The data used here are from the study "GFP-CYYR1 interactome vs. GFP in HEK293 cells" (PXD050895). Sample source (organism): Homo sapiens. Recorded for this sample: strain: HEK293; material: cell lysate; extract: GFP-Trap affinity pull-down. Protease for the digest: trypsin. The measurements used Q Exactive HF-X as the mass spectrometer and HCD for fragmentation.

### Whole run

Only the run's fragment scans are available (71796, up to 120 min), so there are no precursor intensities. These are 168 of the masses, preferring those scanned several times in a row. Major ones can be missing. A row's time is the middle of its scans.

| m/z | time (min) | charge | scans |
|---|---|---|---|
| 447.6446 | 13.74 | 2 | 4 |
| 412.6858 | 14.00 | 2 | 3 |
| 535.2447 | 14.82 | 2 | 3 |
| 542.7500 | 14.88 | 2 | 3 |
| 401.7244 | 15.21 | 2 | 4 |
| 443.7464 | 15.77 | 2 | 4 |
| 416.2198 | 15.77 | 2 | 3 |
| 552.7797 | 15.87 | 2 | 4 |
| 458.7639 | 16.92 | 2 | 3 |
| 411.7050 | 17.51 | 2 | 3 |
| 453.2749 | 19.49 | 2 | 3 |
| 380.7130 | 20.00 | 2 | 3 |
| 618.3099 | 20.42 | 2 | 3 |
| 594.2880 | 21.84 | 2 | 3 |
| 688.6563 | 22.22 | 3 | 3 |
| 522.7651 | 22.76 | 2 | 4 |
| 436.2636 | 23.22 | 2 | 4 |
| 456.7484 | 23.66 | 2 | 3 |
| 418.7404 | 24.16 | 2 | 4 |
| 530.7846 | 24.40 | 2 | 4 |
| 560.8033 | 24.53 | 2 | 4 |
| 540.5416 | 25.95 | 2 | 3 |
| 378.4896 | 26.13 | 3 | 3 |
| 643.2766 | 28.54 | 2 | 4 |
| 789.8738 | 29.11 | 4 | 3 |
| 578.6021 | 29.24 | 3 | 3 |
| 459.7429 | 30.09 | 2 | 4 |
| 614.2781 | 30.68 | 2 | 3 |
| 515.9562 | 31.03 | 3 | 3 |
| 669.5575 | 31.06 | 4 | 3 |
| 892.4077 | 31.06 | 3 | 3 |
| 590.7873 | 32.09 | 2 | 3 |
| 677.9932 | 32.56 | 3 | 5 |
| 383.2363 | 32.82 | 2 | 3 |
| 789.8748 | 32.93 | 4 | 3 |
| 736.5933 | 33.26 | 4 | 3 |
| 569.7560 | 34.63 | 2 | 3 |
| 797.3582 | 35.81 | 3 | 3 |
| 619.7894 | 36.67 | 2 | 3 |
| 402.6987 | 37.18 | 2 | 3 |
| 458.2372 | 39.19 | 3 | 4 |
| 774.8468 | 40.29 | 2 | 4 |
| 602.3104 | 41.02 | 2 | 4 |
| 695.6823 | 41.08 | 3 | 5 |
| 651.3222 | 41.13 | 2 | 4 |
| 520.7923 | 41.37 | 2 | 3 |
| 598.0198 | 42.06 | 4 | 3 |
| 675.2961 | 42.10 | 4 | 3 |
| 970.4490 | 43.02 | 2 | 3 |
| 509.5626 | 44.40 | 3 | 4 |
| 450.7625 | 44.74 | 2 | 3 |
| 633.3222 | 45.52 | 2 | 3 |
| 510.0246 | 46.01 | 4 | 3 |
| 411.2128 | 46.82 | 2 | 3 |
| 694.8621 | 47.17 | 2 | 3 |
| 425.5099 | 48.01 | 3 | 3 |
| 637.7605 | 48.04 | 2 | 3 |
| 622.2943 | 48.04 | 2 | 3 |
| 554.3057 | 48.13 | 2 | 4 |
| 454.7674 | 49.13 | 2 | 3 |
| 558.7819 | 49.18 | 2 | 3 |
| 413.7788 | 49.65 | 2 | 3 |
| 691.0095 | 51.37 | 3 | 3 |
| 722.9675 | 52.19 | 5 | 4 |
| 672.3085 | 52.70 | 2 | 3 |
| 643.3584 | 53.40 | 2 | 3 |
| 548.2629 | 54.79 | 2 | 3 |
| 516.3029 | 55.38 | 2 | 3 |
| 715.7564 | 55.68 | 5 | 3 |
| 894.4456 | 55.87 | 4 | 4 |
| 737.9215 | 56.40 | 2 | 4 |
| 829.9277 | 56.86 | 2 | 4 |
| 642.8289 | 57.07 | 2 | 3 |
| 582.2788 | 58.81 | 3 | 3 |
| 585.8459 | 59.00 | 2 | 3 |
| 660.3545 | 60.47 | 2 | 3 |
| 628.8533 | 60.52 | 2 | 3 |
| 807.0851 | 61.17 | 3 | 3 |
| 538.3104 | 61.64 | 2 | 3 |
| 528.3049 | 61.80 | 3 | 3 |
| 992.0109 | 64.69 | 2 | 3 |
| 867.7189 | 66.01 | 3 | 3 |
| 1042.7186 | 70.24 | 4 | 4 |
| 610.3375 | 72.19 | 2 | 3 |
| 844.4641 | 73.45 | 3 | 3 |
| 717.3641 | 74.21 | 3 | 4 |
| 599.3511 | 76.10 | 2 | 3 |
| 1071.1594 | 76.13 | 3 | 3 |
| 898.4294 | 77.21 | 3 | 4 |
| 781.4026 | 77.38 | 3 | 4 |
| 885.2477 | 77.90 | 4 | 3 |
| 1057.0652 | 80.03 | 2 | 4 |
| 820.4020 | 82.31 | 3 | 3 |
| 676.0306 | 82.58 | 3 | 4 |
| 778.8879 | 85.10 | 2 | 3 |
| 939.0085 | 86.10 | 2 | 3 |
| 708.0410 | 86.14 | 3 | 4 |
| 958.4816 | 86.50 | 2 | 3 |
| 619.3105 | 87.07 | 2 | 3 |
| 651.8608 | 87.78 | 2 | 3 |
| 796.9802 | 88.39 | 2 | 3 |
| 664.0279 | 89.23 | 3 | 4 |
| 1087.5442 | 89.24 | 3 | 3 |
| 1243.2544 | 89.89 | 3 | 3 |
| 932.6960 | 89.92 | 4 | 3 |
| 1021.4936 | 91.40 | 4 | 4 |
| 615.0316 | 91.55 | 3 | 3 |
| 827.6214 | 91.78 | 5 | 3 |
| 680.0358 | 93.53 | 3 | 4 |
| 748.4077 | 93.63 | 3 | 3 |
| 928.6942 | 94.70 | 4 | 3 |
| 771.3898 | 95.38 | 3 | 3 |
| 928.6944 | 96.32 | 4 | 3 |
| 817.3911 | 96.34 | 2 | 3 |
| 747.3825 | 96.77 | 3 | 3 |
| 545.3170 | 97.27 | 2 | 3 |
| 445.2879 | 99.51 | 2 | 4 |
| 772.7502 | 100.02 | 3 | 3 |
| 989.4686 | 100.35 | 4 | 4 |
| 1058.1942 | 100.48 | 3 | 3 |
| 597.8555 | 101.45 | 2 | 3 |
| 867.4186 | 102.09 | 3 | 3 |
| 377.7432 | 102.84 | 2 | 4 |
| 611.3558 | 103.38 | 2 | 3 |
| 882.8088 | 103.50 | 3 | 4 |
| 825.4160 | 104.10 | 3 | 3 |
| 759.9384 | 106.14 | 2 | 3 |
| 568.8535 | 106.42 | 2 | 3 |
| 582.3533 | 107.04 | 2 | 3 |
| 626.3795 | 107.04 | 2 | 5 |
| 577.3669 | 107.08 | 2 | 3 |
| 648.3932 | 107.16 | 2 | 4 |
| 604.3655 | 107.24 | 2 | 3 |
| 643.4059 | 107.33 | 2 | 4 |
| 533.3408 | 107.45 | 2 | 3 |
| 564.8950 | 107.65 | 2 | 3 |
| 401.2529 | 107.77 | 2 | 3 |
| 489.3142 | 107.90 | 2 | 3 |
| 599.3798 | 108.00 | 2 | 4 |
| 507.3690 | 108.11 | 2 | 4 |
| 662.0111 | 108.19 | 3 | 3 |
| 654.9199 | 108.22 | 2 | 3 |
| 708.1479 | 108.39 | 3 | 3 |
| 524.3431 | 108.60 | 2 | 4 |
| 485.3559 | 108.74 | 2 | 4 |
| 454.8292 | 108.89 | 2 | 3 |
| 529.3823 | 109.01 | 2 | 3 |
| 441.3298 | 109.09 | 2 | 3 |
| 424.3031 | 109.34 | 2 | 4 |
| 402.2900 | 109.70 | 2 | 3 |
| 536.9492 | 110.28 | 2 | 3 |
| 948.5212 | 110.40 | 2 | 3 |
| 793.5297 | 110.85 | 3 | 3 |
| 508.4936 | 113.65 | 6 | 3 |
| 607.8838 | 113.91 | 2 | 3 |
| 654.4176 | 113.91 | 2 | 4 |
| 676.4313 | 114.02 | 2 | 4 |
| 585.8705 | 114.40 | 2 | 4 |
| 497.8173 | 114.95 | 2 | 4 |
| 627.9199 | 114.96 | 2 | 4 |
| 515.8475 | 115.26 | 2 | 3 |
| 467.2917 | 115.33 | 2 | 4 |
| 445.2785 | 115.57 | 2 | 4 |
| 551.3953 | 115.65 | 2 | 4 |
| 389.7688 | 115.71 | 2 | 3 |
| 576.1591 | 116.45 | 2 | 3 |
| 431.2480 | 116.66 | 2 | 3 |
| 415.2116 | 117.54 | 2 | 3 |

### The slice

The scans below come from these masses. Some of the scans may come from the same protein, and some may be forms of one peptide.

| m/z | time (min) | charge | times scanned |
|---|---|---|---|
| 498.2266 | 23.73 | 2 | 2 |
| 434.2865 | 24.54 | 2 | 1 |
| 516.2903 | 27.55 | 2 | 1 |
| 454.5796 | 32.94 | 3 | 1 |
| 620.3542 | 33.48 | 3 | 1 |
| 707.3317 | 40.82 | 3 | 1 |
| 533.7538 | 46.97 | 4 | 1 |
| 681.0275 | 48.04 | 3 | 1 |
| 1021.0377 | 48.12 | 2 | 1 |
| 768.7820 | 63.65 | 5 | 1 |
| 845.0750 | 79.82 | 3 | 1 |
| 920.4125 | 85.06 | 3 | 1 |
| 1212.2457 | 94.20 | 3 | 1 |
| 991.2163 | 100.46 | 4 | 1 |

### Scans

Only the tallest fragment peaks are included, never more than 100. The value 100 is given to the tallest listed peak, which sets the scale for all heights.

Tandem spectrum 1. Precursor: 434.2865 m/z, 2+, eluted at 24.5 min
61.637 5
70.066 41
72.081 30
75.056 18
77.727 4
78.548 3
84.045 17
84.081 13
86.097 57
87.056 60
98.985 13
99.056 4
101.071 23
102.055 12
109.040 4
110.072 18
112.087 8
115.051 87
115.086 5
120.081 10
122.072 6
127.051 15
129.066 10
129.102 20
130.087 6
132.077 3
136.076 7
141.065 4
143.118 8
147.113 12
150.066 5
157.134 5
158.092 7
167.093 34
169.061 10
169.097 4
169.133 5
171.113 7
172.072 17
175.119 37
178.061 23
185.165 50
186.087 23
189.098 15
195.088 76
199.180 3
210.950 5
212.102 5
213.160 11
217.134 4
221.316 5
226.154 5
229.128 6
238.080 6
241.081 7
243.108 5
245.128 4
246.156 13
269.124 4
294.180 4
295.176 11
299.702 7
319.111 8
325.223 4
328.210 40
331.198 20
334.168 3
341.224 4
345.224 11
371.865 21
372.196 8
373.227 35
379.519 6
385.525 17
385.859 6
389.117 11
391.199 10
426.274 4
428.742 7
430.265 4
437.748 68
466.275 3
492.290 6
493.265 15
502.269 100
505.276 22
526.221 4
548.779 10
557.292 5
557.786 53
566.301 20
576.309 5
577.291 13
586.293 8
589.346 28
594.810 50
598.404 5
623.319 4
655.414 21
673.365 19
Proposed sequence: VIPKVPSK
How sure: likely, 75%
From: Cold shock domain-containing protein E1 (CSDE1, O75534), if the peptide is right
Fragment matches: 86.10 imm L/I | 185.17 a2 | 70.07 imm P | 328.21 y6^2 | 72.08 imm V | 655.41 y6 | 129.10 y1-H2O | 331.20 y3 | 84.08 imm K-NH3 | 147.11 y1 | 213.16 b2 | 130.09 y1-NH3 | 430.27 y4
Another precursor seems to contribute: GGGQEERPFVAR, charge 3, m/z 434.89; its peaks: 115.05 b2 | 172.07 b3 | 175.12 y1 | 246.16 y2 | 345.22 y3 | 492.29 y4 | 589.35 y5

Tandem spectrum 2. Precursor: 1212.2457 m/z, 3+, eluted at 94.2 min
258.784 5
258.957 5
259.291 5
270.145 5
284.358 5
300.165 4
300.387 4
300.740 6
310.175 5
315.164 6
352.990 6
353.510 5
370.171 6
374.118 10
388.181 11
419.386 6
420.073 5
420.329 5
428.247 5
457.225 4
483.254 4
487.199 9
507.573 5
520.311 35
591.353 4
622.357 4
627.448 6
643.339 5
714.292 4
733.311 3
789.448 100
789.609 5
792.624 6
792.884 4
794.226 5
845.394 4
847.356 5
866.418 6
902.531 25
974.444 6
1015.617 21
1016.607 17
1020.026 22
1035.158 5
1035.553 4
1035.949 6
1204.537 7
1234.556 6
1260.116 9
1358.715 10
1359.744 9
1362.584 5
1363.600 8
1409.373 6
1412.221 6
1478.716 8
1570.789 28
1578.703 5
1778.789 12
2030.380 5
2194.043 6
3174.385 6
Proposed sequence: DEELSSALEKMENQSENNDIDEVIIPTAPLYK
How sure: probable, 90%
From: Tumor susceptibility gene 101 protein (TSG101, Q99816)
Fragment matches: 789.45 y7 | 520.31 y4 | 902.53 y8 | 1015.62 y9 | 374.12 b3 | 487.20 b4 | 1478.72 y26-H2O^2 | 974.44 b9 | 1362.58 b12 | 643.34 internal-PTAPLY | 270.15 internal-PTA | 310.18 y2 | 622.36 y11^2 | 591.35 y5 | 457.23 internal-IDEV | 845.39 b8 | 714.29 b7-H2O

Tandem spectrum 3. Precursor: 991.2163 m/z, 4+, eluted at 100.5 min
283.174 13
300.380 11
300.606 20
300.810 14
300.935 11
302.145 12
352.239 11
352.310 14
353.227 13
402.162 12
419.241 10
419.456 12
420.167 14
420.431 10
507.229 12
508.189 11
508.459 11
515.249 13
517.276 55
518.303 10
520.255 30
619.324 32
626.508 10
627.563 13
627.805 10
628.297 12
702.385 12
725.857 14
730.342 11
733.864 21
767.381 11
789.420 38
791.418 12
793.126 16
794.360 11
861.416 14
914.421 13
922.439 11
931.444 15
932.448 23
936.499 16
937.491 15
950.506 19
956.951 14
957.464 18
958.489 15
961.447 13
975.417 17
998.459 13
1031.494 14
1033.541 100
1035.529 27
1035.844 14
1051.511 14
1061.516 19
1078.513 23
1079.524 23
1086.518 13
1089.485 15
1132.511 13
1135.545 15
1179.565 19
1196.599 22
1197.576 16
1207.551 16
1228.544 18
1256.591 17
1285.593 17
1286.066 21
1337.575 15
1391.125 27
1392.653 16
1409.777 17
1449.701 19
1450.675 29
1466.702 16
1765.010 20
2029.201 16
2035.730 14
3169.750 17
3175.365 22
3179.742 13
Proposed sequence: SVDPTQTEYQGMIEIVEEGDMKGEVYPFGIVGMANK
How sure: probable, 90%
From: Cold shock domain-containing protein E1 (CSDE1, O75534)
Fragment matches: 1033.54 y10 | 517.28 y10^2 | 789.42 y8 | 619.32 y6 | 520.26 y5 | 1450.68 b13 | 1078.51 y29^3 | 1196.60 y11 | 1179.57 y11-NH3 | 1256.59 y23^2 | 936.50 y9 | 1135.55 y21^2 | 1337.58 b12 | 956.95 y18^2 | 628.30 b6

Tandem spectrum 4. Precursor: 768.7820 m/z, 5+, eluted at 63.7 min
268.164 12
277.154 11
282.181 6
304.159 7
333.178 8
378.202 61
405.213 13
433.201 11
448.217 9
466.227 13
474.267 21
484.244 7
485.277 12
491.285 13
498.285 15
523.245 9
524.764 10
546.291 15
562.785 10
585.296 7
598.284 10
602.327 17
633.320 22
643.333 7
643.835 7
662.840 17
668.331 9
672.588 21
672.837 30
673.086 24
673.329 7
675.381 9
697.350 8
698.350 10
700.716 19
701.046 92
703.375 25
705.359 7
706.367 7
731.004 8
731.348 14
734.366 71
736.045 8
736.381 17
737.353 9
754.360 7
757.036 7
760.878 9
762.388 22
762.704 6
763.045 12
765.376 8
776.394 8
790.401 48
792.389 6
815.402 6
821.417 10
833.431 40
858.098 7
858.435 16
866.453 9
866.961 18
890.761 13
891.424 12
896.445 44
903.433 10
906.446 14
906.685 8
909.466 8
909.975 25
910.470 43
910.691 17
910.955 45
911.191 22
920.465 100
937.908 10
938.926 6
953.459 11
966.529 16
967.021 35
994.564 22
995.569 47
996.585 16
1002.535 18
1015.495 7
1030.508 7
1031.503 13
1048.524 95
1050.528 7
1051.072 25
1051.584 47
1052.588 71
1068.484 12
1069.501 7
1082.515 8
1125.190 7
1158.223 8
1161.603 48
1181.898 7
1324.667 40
Proposed sequence: SLPAVQSDERLQPLLNHLSHSYTGQDYSTQGNVGK
How sure: possible, 60%
From: DNA primase large subunit (PRIM2, P49643), if the peptide is right
Fragment matches: 790.40 y8 | 1324.67 b12 | 703.38 y7 | 474.27 y5 | 602.33 y6 | 662.84 b12^2 | 1068.48 y10 | 953.46 y9 | 765.38 prec-NH3^5 | 585.30 y6-NH3

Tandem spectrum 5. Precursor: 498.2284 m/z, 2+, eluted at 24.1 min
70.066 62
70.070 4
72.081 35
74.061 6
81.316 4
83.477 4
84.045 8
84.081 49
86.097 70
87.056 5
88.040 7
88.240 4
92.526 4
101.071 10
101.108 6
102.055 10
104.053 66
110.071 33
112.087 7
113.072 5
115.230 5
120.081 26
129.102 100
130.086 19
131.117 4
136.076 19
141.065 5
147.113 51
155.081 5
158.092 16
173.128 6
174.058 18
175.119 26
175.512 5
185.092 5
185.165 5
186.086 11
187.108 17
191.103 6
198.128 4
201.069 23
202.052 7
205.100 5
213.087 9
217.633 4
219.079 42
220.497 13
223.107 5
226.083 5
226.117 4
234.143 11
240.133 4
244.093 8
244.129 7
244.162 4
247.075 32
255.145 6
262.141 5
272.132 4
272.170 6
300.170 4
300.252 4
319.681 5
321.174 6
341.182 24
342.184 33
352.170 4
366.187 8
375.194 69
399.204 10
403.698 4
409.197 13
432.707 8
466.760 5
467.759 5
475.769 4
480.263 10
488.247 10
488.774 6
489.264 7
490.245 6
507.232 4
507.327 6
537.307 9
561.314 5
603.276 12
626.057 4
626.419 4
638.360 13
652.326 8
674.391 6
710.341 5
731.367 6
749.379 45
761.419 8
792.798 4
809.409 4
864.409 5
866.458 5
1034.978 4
Proposed sequence: MDPDKFDK
How sure: confident, 99%
From: DNA primase large subunit (PRIM2, P49643)
Fragment matches: 129.10 y1-H2O | 375.19 y6^2 | 104.05 imm M | 70.07 imm P | 147.11 y1 | 84.08 imm K-NH3 | 749.38 y6 | 219.08 a2 | 247.08 b2 | 120.08 imm F | 341.18 internal-PDK | 130.09 y1-NH3 | 603.28 internal-PDKFD | 488.25 internal-PDKF | 537.31 y4 | 432.71 y7^2 | 366.19 y6-H2O^2 | 652.33 y5 | 88.04 imm D | 244.13 y2-H2O | 731.37 y6-H2O | 101.11 imm K | 864.41 y7 | 262.14 y2

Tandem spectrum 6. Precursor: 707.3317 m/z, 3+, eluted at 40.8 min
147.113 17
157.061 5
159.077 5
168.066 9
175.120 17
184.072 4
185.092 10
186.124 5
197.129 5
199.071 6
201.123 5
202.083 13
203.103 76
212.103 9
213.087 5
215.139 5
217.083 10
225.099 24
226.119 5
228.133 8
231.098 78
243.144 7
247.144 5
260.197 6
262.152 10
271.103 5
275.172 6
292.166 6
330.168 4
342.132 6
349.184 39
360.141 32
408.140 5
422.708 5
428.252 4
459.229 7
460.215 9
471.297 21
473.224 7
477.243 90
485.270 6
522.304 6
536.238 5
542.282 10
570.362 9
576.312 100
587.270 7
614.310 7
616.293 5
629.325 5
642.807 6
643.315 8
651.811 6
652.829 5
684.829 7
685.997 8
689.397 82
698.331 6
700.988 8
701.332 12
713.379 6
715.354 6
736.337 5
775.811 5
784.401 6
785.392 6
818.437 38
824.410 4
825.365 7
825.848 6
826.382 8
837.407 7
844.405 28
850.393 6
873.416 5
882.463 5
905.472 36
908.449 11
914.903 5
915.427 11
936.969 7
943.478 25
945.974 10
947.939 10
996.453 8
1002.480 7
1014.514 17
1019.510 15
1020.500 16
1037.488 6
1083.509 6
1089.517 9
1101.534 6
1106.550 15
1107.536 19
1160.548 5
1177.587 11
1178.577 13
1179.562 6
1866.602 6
Proposed sequence: KYEDICPSTHNM(+15.99)DVPNIK
How sure: probable, 90%
From: Eukaryotic translation initiation factor 5A-1 (EIF5A, P63241) (or a close relative)
Fragment matches: 471.30 y4 | 147.11 y1 | 701.33 prec-H2O^3 | 570.36 y5 | 686.00 prec-CH4SO^3 | 996.45 y17^2 | 684.83 y12^2 | 825.37 b14^2 | 260.20 y2 | 850.39 y15^2 | 1083.51 y9 | 292.17 b2 | 536.24 b4 | 775.81 b13^2 | 914.90 y16^2 | 736.34 y13^2 | 882.46 y8-CH4SO
Another precursor seems to contribute: TEELNKEVASNSELVQSSR, charge 3, m/z 707.35; its peaks: 175.12 y1 | 231.10 b2 | 262.15 y2 | 349.18 y3 | 360.14 b3 | 473.22 b4 | 477.24 y4 | 576.31 y5 | 587.27 b5 | 689.40 y6 | 818.44 y7 | 844.41 b7 | 905.47 y8 | 943.48 b8 | 1014.51 b9 | 1019.51 y9 | 1106.55 y10 | 1177.59 y11

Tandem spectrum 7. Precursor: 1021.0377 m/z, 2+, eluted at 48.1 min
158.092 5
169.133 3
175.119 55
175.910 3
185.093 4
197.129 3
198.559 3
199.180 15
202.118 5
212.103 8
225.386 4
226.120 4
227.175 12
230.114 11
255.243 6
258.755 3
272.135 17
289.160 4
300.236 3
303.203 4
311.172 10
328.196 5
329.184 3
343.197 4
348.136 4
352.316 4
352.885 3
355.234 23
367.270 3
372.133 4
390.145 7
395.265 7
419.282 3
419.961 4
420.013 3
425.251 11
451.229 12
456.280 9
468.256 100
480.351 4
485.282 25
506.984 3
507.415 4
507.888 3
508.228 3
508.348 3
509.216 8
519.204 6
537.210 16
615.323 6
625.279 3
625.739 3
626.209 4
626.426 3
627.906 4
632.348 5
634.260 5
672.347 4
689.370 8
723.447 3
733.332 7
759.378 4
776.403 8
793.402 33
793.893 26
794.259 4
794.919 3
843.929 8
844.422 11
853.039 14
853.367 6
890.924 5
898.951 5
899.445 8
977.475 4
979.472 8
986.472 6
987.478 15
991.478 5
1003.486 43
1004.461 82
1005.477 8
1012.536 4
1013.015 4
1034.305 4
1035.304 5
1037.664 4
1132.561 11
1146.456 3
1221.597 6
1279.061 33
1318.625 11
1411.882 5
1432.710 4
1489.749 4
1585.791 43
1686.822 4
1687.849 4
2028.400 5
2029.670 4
Proposed sequence: IIQTPGLWESENQNKGVK
How sure: probable, 90%
From: Ras-related protein Rab-18 (RAB18, Q9NP72)
Fragment matches: 1585.79 y14 | 793.40 y14^2 | 355.23 b3 | 199.18 a2 | 227.18 b2 | 1132.56 y10 | 1318.63 y11 | 456.28 b4 | 899.45 y8-NH3 | 843.93 y15^2 | 898.95 y16-H2O^2 | 303.20 y3 | 343.20 internal-IQT | 1012.54 prec-NH3^2 | 1686.82 y15 | 723.45 b7

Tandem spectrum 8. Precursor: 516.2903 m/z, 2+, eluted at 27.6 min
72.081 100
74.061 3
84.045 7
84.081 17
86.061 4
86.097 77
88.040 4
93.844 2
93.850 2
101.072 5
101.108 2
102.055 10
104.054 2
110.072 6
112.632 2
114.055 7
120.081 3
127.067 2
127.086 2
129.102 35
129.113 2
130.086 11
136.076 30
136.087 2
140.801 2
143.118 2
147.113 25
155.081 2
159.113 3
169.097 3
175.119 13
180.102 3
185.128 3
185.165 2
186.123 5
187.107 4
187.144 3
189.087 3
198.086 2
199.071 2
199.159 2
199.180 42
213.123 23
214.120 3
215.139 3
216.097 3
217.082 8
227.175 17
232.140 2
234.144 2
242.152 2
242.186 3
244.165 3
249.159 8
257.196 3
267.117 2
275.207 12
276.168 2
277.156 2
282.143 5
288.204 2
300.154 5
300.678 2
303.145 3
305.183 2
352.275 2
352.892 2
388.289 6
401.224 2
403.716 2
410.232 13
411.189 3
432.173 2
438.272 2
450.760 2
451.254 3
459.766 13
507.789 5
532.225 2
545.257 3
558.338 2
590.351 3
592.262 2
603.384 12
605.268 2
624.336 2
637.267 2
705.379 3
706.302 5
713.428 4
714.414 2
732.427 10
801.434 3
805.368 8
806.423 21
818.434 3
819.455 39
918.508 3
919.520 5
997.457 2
Proposed sequence: (+42.01)-AVSESQLKK
How sure: confident, 99%
From: Tumor susceptibility gene 101 protein (TSG101, Q99816)
Fragment matches: 72.08 imm V | 86.10 imm L/I | 819.46 y7 | 129.10 y1-H2O | 147.11 y1 | 213.12 b2 | 84.08 imm K-NH3 | 410.23 y7^2 | 459.77 y8^2 | 275.21 y2 | 603.38 y5 | 130.09 y1-NH3 | 102.06 imm E | 732.43 y6 | 217.08 internal-SE | 84.05 imm E-H2O | 114.06 b1 | 388.29 y3 | 282.14 b3-H2O | 101.07 imm Q | 300.15 b3 | 187.11 internal-VS | 86.06 a1 | 185.13 a2 | 159.11 internal-VS-CO | 451.25 y8-NH3^2 | 189.09 internal-SE-CO | 242.19 internal-LK | 411.19 b4-H2O | 257.20 y2-H2O | 169.10 internal-VS-H2O | 216.10 internal-SQ | 450.76 y8-H2O^2 | 714.41 y6-H2O | 101.11 imm K | 401.22 y7-H2O^2 | 432.17 internal-SESQ | 198.09 internal-SQ-H2O | 242.15 internal-QL | 199.07 internal-SE-H2O

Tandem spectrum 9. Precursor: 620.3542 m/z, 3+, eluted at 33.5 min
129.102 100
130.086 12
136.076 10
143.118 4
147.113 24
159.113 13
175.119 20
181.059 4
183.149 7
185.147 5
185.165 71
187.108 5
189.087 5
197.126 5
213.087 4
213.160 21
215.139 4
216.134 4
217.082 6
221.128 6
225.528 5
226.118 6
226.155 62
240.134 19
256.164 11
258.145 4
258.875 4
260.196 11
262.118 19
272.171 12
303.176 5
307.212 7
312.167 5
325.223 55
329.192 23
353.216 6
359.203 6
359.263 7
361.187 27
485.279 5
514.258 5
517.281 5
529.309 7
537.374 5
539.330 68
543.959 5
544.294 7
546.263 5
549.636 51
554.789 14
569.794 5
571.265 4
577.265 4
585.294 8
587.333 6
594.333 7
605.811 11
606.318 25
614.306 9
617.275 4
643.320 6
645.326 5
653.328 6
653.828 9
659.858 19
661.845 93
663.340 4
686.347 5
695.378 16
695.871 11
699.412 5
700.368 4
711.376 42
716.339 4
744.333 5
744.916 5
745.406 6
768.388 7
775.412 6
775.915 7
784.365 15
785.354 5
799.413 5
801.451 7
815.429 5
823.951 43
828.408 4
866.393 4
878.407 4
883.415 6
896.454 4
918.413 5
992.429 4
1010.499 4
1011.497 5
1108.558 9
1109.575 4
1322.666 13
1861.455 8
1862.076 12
Proposed sequence: VIPKVPSKNQNDPLPGR
How sure: confident, 99%
From: Cold shock domain-containing protein E1 (CSDE1, O75534)
Fragment matches: 661.85 y12^2 | 185.17 a2 | 539.33 y5 | 325.22 internal-PKV | 549.64 y15^3 | 823.95 y15^2 | 711.38 y13^2 | 329.19 y3 | 213.16 b2 | 175.12 y1 | 1322.67 y12 | 768.39 y7 | 587.33 y16^3 | 653.33 y12-NH3^2 | 537.37 b5 | 569.79 y10^2 | 517.28 y14^3 | 312.17 y3-NH3 | 1011.50 y9 13C | 815.43 y15-NH3^2 | 1010.50 y9 | 896.45 y8

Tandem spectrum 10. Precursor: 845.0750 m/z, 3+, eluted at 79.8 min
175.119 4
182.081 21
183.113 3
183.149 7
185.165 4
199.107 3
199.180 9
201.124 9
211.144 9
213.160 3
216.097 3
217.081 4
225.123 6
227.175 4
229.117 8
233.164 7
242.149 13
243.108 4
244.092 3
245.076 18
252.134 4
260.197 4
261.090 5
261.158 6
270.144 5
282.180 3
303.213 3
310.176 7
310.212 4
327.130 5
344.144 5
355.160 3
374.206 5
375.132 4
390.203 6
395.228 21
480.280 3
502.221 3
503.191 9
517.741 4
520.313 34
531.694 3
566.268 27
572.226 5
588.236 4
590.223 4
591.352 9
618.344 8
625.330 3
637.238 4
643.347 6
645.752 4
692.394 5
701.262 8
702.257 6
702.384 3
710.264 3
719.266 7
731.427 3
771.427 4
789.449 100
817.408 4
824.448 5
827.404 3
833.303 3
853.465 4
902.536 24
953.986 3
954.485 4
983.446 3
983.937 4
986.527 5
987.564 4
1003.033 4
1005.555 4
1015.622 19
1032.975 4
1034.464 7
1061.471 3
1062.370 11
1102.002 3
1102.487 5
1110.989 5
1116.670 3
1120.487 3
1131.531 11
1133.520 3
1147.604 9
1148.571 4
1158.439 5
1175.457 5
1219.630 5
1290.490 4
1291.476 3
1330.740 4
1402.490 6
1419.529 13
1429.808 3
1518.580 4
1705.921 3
Compared with scan 2, this peptide measures about 1101.51 Da lighter. Recurring here: scan 2's y2, y4, y5, y7, y8 and y9.
Proposed sequence: MENQSENNDIDEVIIPTAPLYK
How sure: confident, 99%
From: Tumor susceptibility gene 101 protein (TSG101, Q99816)
Fragment matches: 789.45 y7 | 520.31 y4 | 902.54 y8 | 395.23 y7^2 | 1015.62 y9 | 245.08 internal-DE | 1419.53 b12 | 1062.37 b9 | 591.35 y5 | 211.14 internal-IP | 201.12 internal-DI-CO | 503.19 b4 | 199.18 internal-II-CO | 229.12 internal-DI | 183.15 internal-IP-CO | 310.18 y2 | 719.27 b6 | 643.35 internal-PTAPLY | 1175.46 b10 | 270.14 internal-PTA | 1158.44 b10-NH3 | 692.39 y6 | 344.14 internal-DID | 261.09 b2 | 374.21 internal-PLY | 227.18 internal-II | 1290.49 b11 | 375.13 b3 | 590.22 b5 | 185.17 internal-VI-CO | 217.08 internal-SE | 243.11 internal-NQ | 252.13 internal-PTA-H2O | 213.16 internal-VI | 480.28 internal-PTAPL | 216.10 internal-QS | 282.18 internal-APL | 244.09 internal-EN | 199.11 internal-PT | 833.30 b7

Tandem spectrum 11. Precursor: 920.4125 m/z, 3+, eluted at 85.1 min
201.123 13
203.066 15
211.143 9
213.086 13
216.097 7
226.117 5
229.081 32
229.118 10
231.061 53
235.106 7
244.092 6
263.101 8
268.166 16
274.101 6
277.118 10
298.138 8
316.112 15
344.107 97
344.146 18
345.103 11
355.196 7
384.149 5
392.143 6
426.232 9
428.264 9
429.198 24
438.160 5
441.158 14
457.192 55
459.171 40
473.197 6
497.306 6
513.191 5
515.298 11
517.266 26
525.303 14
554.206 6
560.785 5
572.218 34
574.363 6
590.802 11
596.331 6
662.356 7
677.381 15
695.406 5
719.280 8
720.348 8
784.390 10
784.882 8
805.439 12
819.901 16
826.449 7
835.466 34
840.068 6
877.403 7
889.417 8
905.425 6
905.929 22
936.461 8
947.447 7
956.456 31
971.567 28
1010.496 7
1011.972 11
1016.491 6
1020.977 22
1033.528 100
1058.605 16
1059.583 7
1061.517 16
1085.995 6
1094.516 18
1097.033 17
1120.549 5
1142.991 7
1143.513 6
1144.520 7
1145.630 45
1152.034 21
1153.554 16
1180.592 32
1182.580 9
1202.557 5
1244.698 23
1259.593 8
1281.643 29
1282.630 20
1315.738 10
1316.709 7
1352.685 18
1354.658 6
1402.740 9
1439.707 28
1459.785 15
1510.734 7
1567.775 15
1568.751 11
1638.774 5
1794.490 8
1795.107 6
Proposed sequence: (+42.01)-ADDLDFETGDAGASATFPMQCSALRK
How sure: confident, 99%
From: Eukaryotic translation initiation factor 5A-1 (EIF5A, P63241) (or a close relative)
Fragment matches: 1033.53 y9 | 344.11 b3 | 457.19 b4 | 231.06 internal-DD | 459.17 internal-DDLD | 572.22 b5 | 229.08 b2 | 1180.59 y10 | 956.46 y19^2 | 1281.64 y11 | 1439.71 y13 | 517.27 y9^2 | 429.20 a4 | 1020.98 y20^2 | 905.93 y18^2 | 1152.03 y22^2 | 1352.69 y12 | 344.15 internal-DDL | 1094.52 y21^2 | 819.90 y16^2 | 203.07 internal-DD-CO | 1567.78 y15 | 316.11 a3 | 677.38 y6 | 201.12 internal-DL-CO | 805.44 y7 | 590.80 y10^2 | 1011.97 y20-H2O^2 | 784.39 y15^2 | 229.12 internal-DL | 277.12 internal-FE | 719.28 b6 | 720.35 y13^2 | 263.10 internal-DF | 936.46 y8 | 235.11 internal-DF-CO | 1510.73 y14 | 947.45 y19-H2O^2 | 216.10 internal-GAS | 574.36 y5 | 244.09 internal-GDA | 554.21 b5-H2O | 1143.51 y22-NH3^2 | 274.10 internal-TGD | 1086.00 y21-NH3^2 | 392.14 internal-DFE | 1016.49 y9-NH3
Another precursor seems to contribute: GLPLGSAVSSPVLFSPVGR, charge 2, m/z 920.52; its peaks: 268.17 b3 | 428.26 y4 | 525.30 b6 | 662.36 y6 | 695.41 b8 | 971.57 y9 | 1145.63 y11 | 1244.70 y12 | 1315.74 y13 | 1459.79 y15

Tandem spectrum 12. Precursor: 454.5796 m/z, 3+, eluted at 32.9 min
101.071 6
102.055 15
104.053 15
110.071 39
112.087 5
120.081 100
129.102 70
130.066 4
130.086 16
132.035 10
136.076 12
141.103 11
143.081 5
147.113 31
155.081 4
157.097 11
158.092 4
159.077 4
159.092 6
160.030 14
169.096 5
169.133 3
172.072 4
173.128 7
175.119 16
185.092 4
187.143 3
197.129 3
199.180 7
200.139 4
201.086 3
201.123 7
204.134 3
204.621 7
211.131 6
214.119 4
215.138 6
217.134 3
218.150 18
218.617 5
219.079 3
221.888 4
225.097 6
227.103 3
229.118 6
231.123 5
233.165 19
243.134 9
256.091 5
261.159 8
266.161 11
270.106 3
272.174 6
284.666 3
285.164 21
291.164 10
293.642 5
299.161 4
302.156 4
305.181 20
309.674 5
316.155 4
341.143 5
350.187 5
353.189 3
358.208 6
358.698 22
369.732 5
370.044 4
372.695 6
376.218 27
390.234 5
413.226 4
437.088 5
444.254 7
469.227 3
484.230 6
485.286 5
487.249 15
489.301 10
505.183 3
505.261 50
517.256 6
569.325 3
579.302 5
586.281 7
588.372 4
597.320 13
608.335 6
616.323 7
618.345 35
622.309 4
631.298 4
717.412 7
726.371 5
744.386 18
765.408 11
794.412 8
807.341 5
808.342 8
Proposed sequence: KHSMLFIEASAK
How sure: confident, 99%
From: Ras-related protein Rab-18 (RAB18, Q9NP72)
Fragment matches: 120.08 imm F | 129.10 y1-H2O | 505.26 y5 | 110.07 imm H | 618.35 y6 | 147.11 y1 | 376.22 y4 | 305.18 y3 | 233.17 internal-LF-CO | 744.39 b6 | 218.15 y2 | 130.09 y1-NH3 | 104.05 imm M | 102.06 imm E | 487.25 y5-H2O | 597.32 b5 | 765.41 y7 | 266.16 b2 | 243.13 internal-IE | 261.16 internal-LF | 201.12 y2-NH3 | 215.14 internal-IE-CO | 358.21 y4-H2O | 484.23 b4 | 225.10 internal-HS | 372.70 b6^2 | 579.30 b5-H2O | 726.37 b6-H2O | 309.67 y6^2 | 200.14 y2-H2O | 159.08 internal-AS | 299.16 b5^2 | 219.08 internal-SM | 569.33 a5 | 201.09 internal-EA | 353.19 b3

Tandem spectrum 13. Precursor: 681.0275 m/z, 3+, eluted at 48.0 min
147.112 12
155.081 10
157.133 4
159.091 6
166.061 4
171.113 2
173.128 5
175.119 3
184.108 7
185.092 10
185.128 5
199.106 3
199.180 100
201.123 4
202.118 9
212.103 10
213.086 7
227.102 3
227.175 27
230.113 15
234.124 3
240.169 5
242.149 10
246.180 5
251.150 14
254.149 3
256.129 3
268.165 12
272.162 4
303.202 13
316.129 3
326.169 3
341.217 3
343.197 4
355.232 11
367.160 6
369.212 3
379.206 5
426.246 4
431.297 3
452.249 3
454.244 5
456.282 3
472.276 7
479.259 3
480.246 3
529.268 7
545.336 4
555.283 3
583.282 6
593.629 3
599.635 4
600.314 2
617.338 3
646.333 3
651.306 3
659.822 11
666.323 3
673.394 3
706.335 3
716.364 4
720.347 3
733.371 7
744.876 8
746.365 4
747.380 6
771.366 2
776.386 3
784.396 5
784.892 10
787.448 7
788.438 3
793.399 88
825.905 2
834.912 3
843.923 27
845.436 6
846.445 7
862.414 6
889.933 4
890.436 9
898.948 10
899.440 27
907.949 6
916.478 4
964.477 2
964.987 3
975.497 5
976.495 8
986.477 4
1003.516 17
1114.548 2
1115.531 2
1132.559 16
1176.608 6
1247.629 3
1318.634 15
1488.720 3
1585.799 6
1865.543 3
Same neutral mass as scan 7, at another charge and at about the same time. Shared peaks include scan 7's b3, b4, y3, y10, y11, y14, y14^2 and y15^2.
Proposed sequence: IIQTPGLWESENQNKGVK
How sure: confident, 99%
From: Ras-related protein Rab-18 (RAB18, Q9NP72)
Fragment matches: 199.18 a2 | 793.40 y14^2 | 227.18 b2 | 843.92 y15^2 | 899.44 y16-NH3^2 | 1003.52 y9 | 1132.56 y10 | 1318.63 y11 | 230.11 internal-QT | 303.20 y3 | 147.11 y1 | 268.17 internal-PGL | 355.23 b3 | 659.82 y11^2 | 242.15 internal-IQ | 212.10 internal-QT-H2O | 784.89 y14-NH3^2 | 155.08 internal-PG | 898.95 y16-H2O^2 | 202.12 internal-QT-CO | 744.88 y13^2 | 787.45 y7 | 907.95 y16^2 | 159.09 imm W | 583.28 internal-PGLWE | 1585.80 y14 | 454.24 internal-PGLW | 784.40 y14-H2O^2 | 246.18 y2 | 916.48 y8 | 889.93 b16-NH3^2 | 545.34 y5 | 986.48 y9-NH3 | 343.20 internal-IQT | 716.36 y12^2 | 431.30 y4 | 369.21 internal-TPGL | 834.91 y15-H2O^2 | 256.13 internal-TPG | 199.11 internal-TP | 673.39 y6 | 456.28 b4 | 316.13 internal-WE | 651.31 y11-NH3^2 | 1114.55 y10-H2O | 171.11 internal-GL | 1115.53 y10-NH3

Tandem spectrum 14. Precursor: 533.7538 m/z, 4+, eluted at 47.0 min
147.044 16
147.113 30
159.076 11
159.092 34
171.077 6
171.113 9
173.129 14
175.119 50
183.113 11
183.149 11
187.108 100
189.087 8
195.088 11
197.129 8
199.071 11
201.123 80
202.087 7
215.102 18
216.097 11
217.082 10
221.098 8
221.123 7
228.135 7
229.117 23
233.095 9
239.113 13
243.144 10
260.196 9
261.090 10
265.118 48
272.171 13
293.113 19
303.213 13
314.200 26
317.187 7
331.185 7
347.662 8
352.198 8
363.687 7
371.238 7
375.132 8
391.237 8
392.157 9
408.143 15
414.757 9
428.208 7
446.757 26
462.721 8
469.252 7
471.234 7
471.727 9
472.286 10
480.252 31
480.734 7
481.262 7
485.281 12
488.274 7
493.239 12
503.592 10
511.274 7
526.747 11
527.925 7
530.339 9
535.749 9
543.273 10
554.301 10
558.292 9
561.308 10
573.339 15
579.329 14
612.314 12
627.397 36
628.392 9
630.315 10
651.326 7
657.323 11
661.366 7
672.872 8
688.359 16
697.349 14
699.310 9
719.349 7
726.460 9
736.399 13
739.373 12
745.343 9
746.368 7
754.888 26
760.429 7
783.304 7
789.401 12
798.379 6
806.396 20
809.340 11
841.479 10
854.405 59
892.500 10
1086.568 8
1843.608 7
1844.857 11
Proposed sequence: YEDICPSTHNMDVPNIKR
How sure: confident, 99%
From: Eukaryotic translation initiation factor 5A-1 (EIF5A, P63241) (or a close relative)
Fragment matches: 854.41 y15-NH3^2 | 175.12 y1 | 265.12 a2 | 627.40 y5 | 754.89 y13^2 | 314.20 y5^2 | 806.40 y14^2 | 293.11 b2 | 408.14 b3 | 697.35 y12-H2O^2 | 303.21 y2 | 612.31 y10^2 | 503.59 y13^3 | 841.48 y7 | 726.46 y6 | 530.34 y4 | 1086.57 y9 | 746.37 y13-NH3^2 | 471.23 y12^3
Another precursor seems to contribute: GEKDIPGLTDTTVPR, charge 3, m/z 533.62; its peaks: 272.17 y2 | 371.24 y3 | 472.29 y4 | 543.27 b5 | 573.34 y5 | 688.36 y6

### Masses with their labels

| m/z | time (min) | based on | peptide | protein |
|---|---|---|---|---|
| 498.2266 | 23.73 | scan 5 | MDPDKFDK | PRIM2 |
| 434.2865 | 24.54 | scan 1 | VIPKVPSK (uncertain) | CSDE1, if the peptide is right |
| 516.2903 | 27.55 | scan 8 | (+42.01)-AVSESQLKK | TSG101 |
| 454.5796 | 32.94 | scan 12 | KHSMLFIEASAK | RAB18 |
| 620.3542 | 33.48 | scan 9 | VIPKVPSKNQNDPLPGR | CSDE1 |
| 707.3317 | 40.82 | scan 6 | KYEDICPSTHNM(+15.99)DVPNIK | EIF5A (or a close relative) |
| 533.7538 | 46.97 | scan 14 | YEDICPSTHNMDVPNIKR | EIF5A (or a close relative) |
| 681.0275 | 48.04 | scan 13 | IIQTPGLWESENQNKGVK | RAB18 |
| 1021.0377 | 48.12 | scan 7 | IIQTPGLWESENQNKGVK | RAB18 |
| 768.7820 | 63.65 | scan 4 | SLPAVQSDERLQPLLNHLSHSYTGQDYSTQGNVGK (uncertain) | PRIM2, if the peptide is right |
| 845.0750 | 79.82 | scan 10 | MENQSENNDIDEVIIPTAPLYK | TSG101 |
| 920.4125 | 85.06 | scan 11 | (+42.01)-ADDLDFETGDAGASATFPMQCSALRK | EIF5A (or a close relative) |
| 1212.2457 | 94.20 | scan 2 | DEELSSALEKMENQSENNDIDEVIIPTAPLYK | TSG101 |
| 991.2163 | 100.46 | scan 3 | SVDPTQTEYQGMIEIVEEGDMKGEVYPFGIVGMANK | CSDE1 |

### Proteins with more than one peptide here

- Scans 2, 8 and 10: 3 peptides of Tumor susceptibility gene 101 protein (TSG101, Q99816). These scans cover residues 2-10 and 295-326 of its 390 residues.
- Scans 3 and 9: 2 peptides of Cold shock domain-containing protein E1 (CSDE1, O75534). These scans cover residues 270-286 and 607-642 of its 798 residues. Scan 1 may belong here too.
- Scans 6, 11 and 14: 3 peptides of Eukaryotic translation initiation factor 5A-1 (EIF5A, P63241). These scans cover residues 2-27 and 68-86 of its 154 residues. Each could also come from a close relative.
- Scans 7, 12 and 13: 2 peptides of Ras-related protein Rab-18 (RAB18, Q9NP72). These scans cover residues 142-153 and 169-186 of its 206 residues.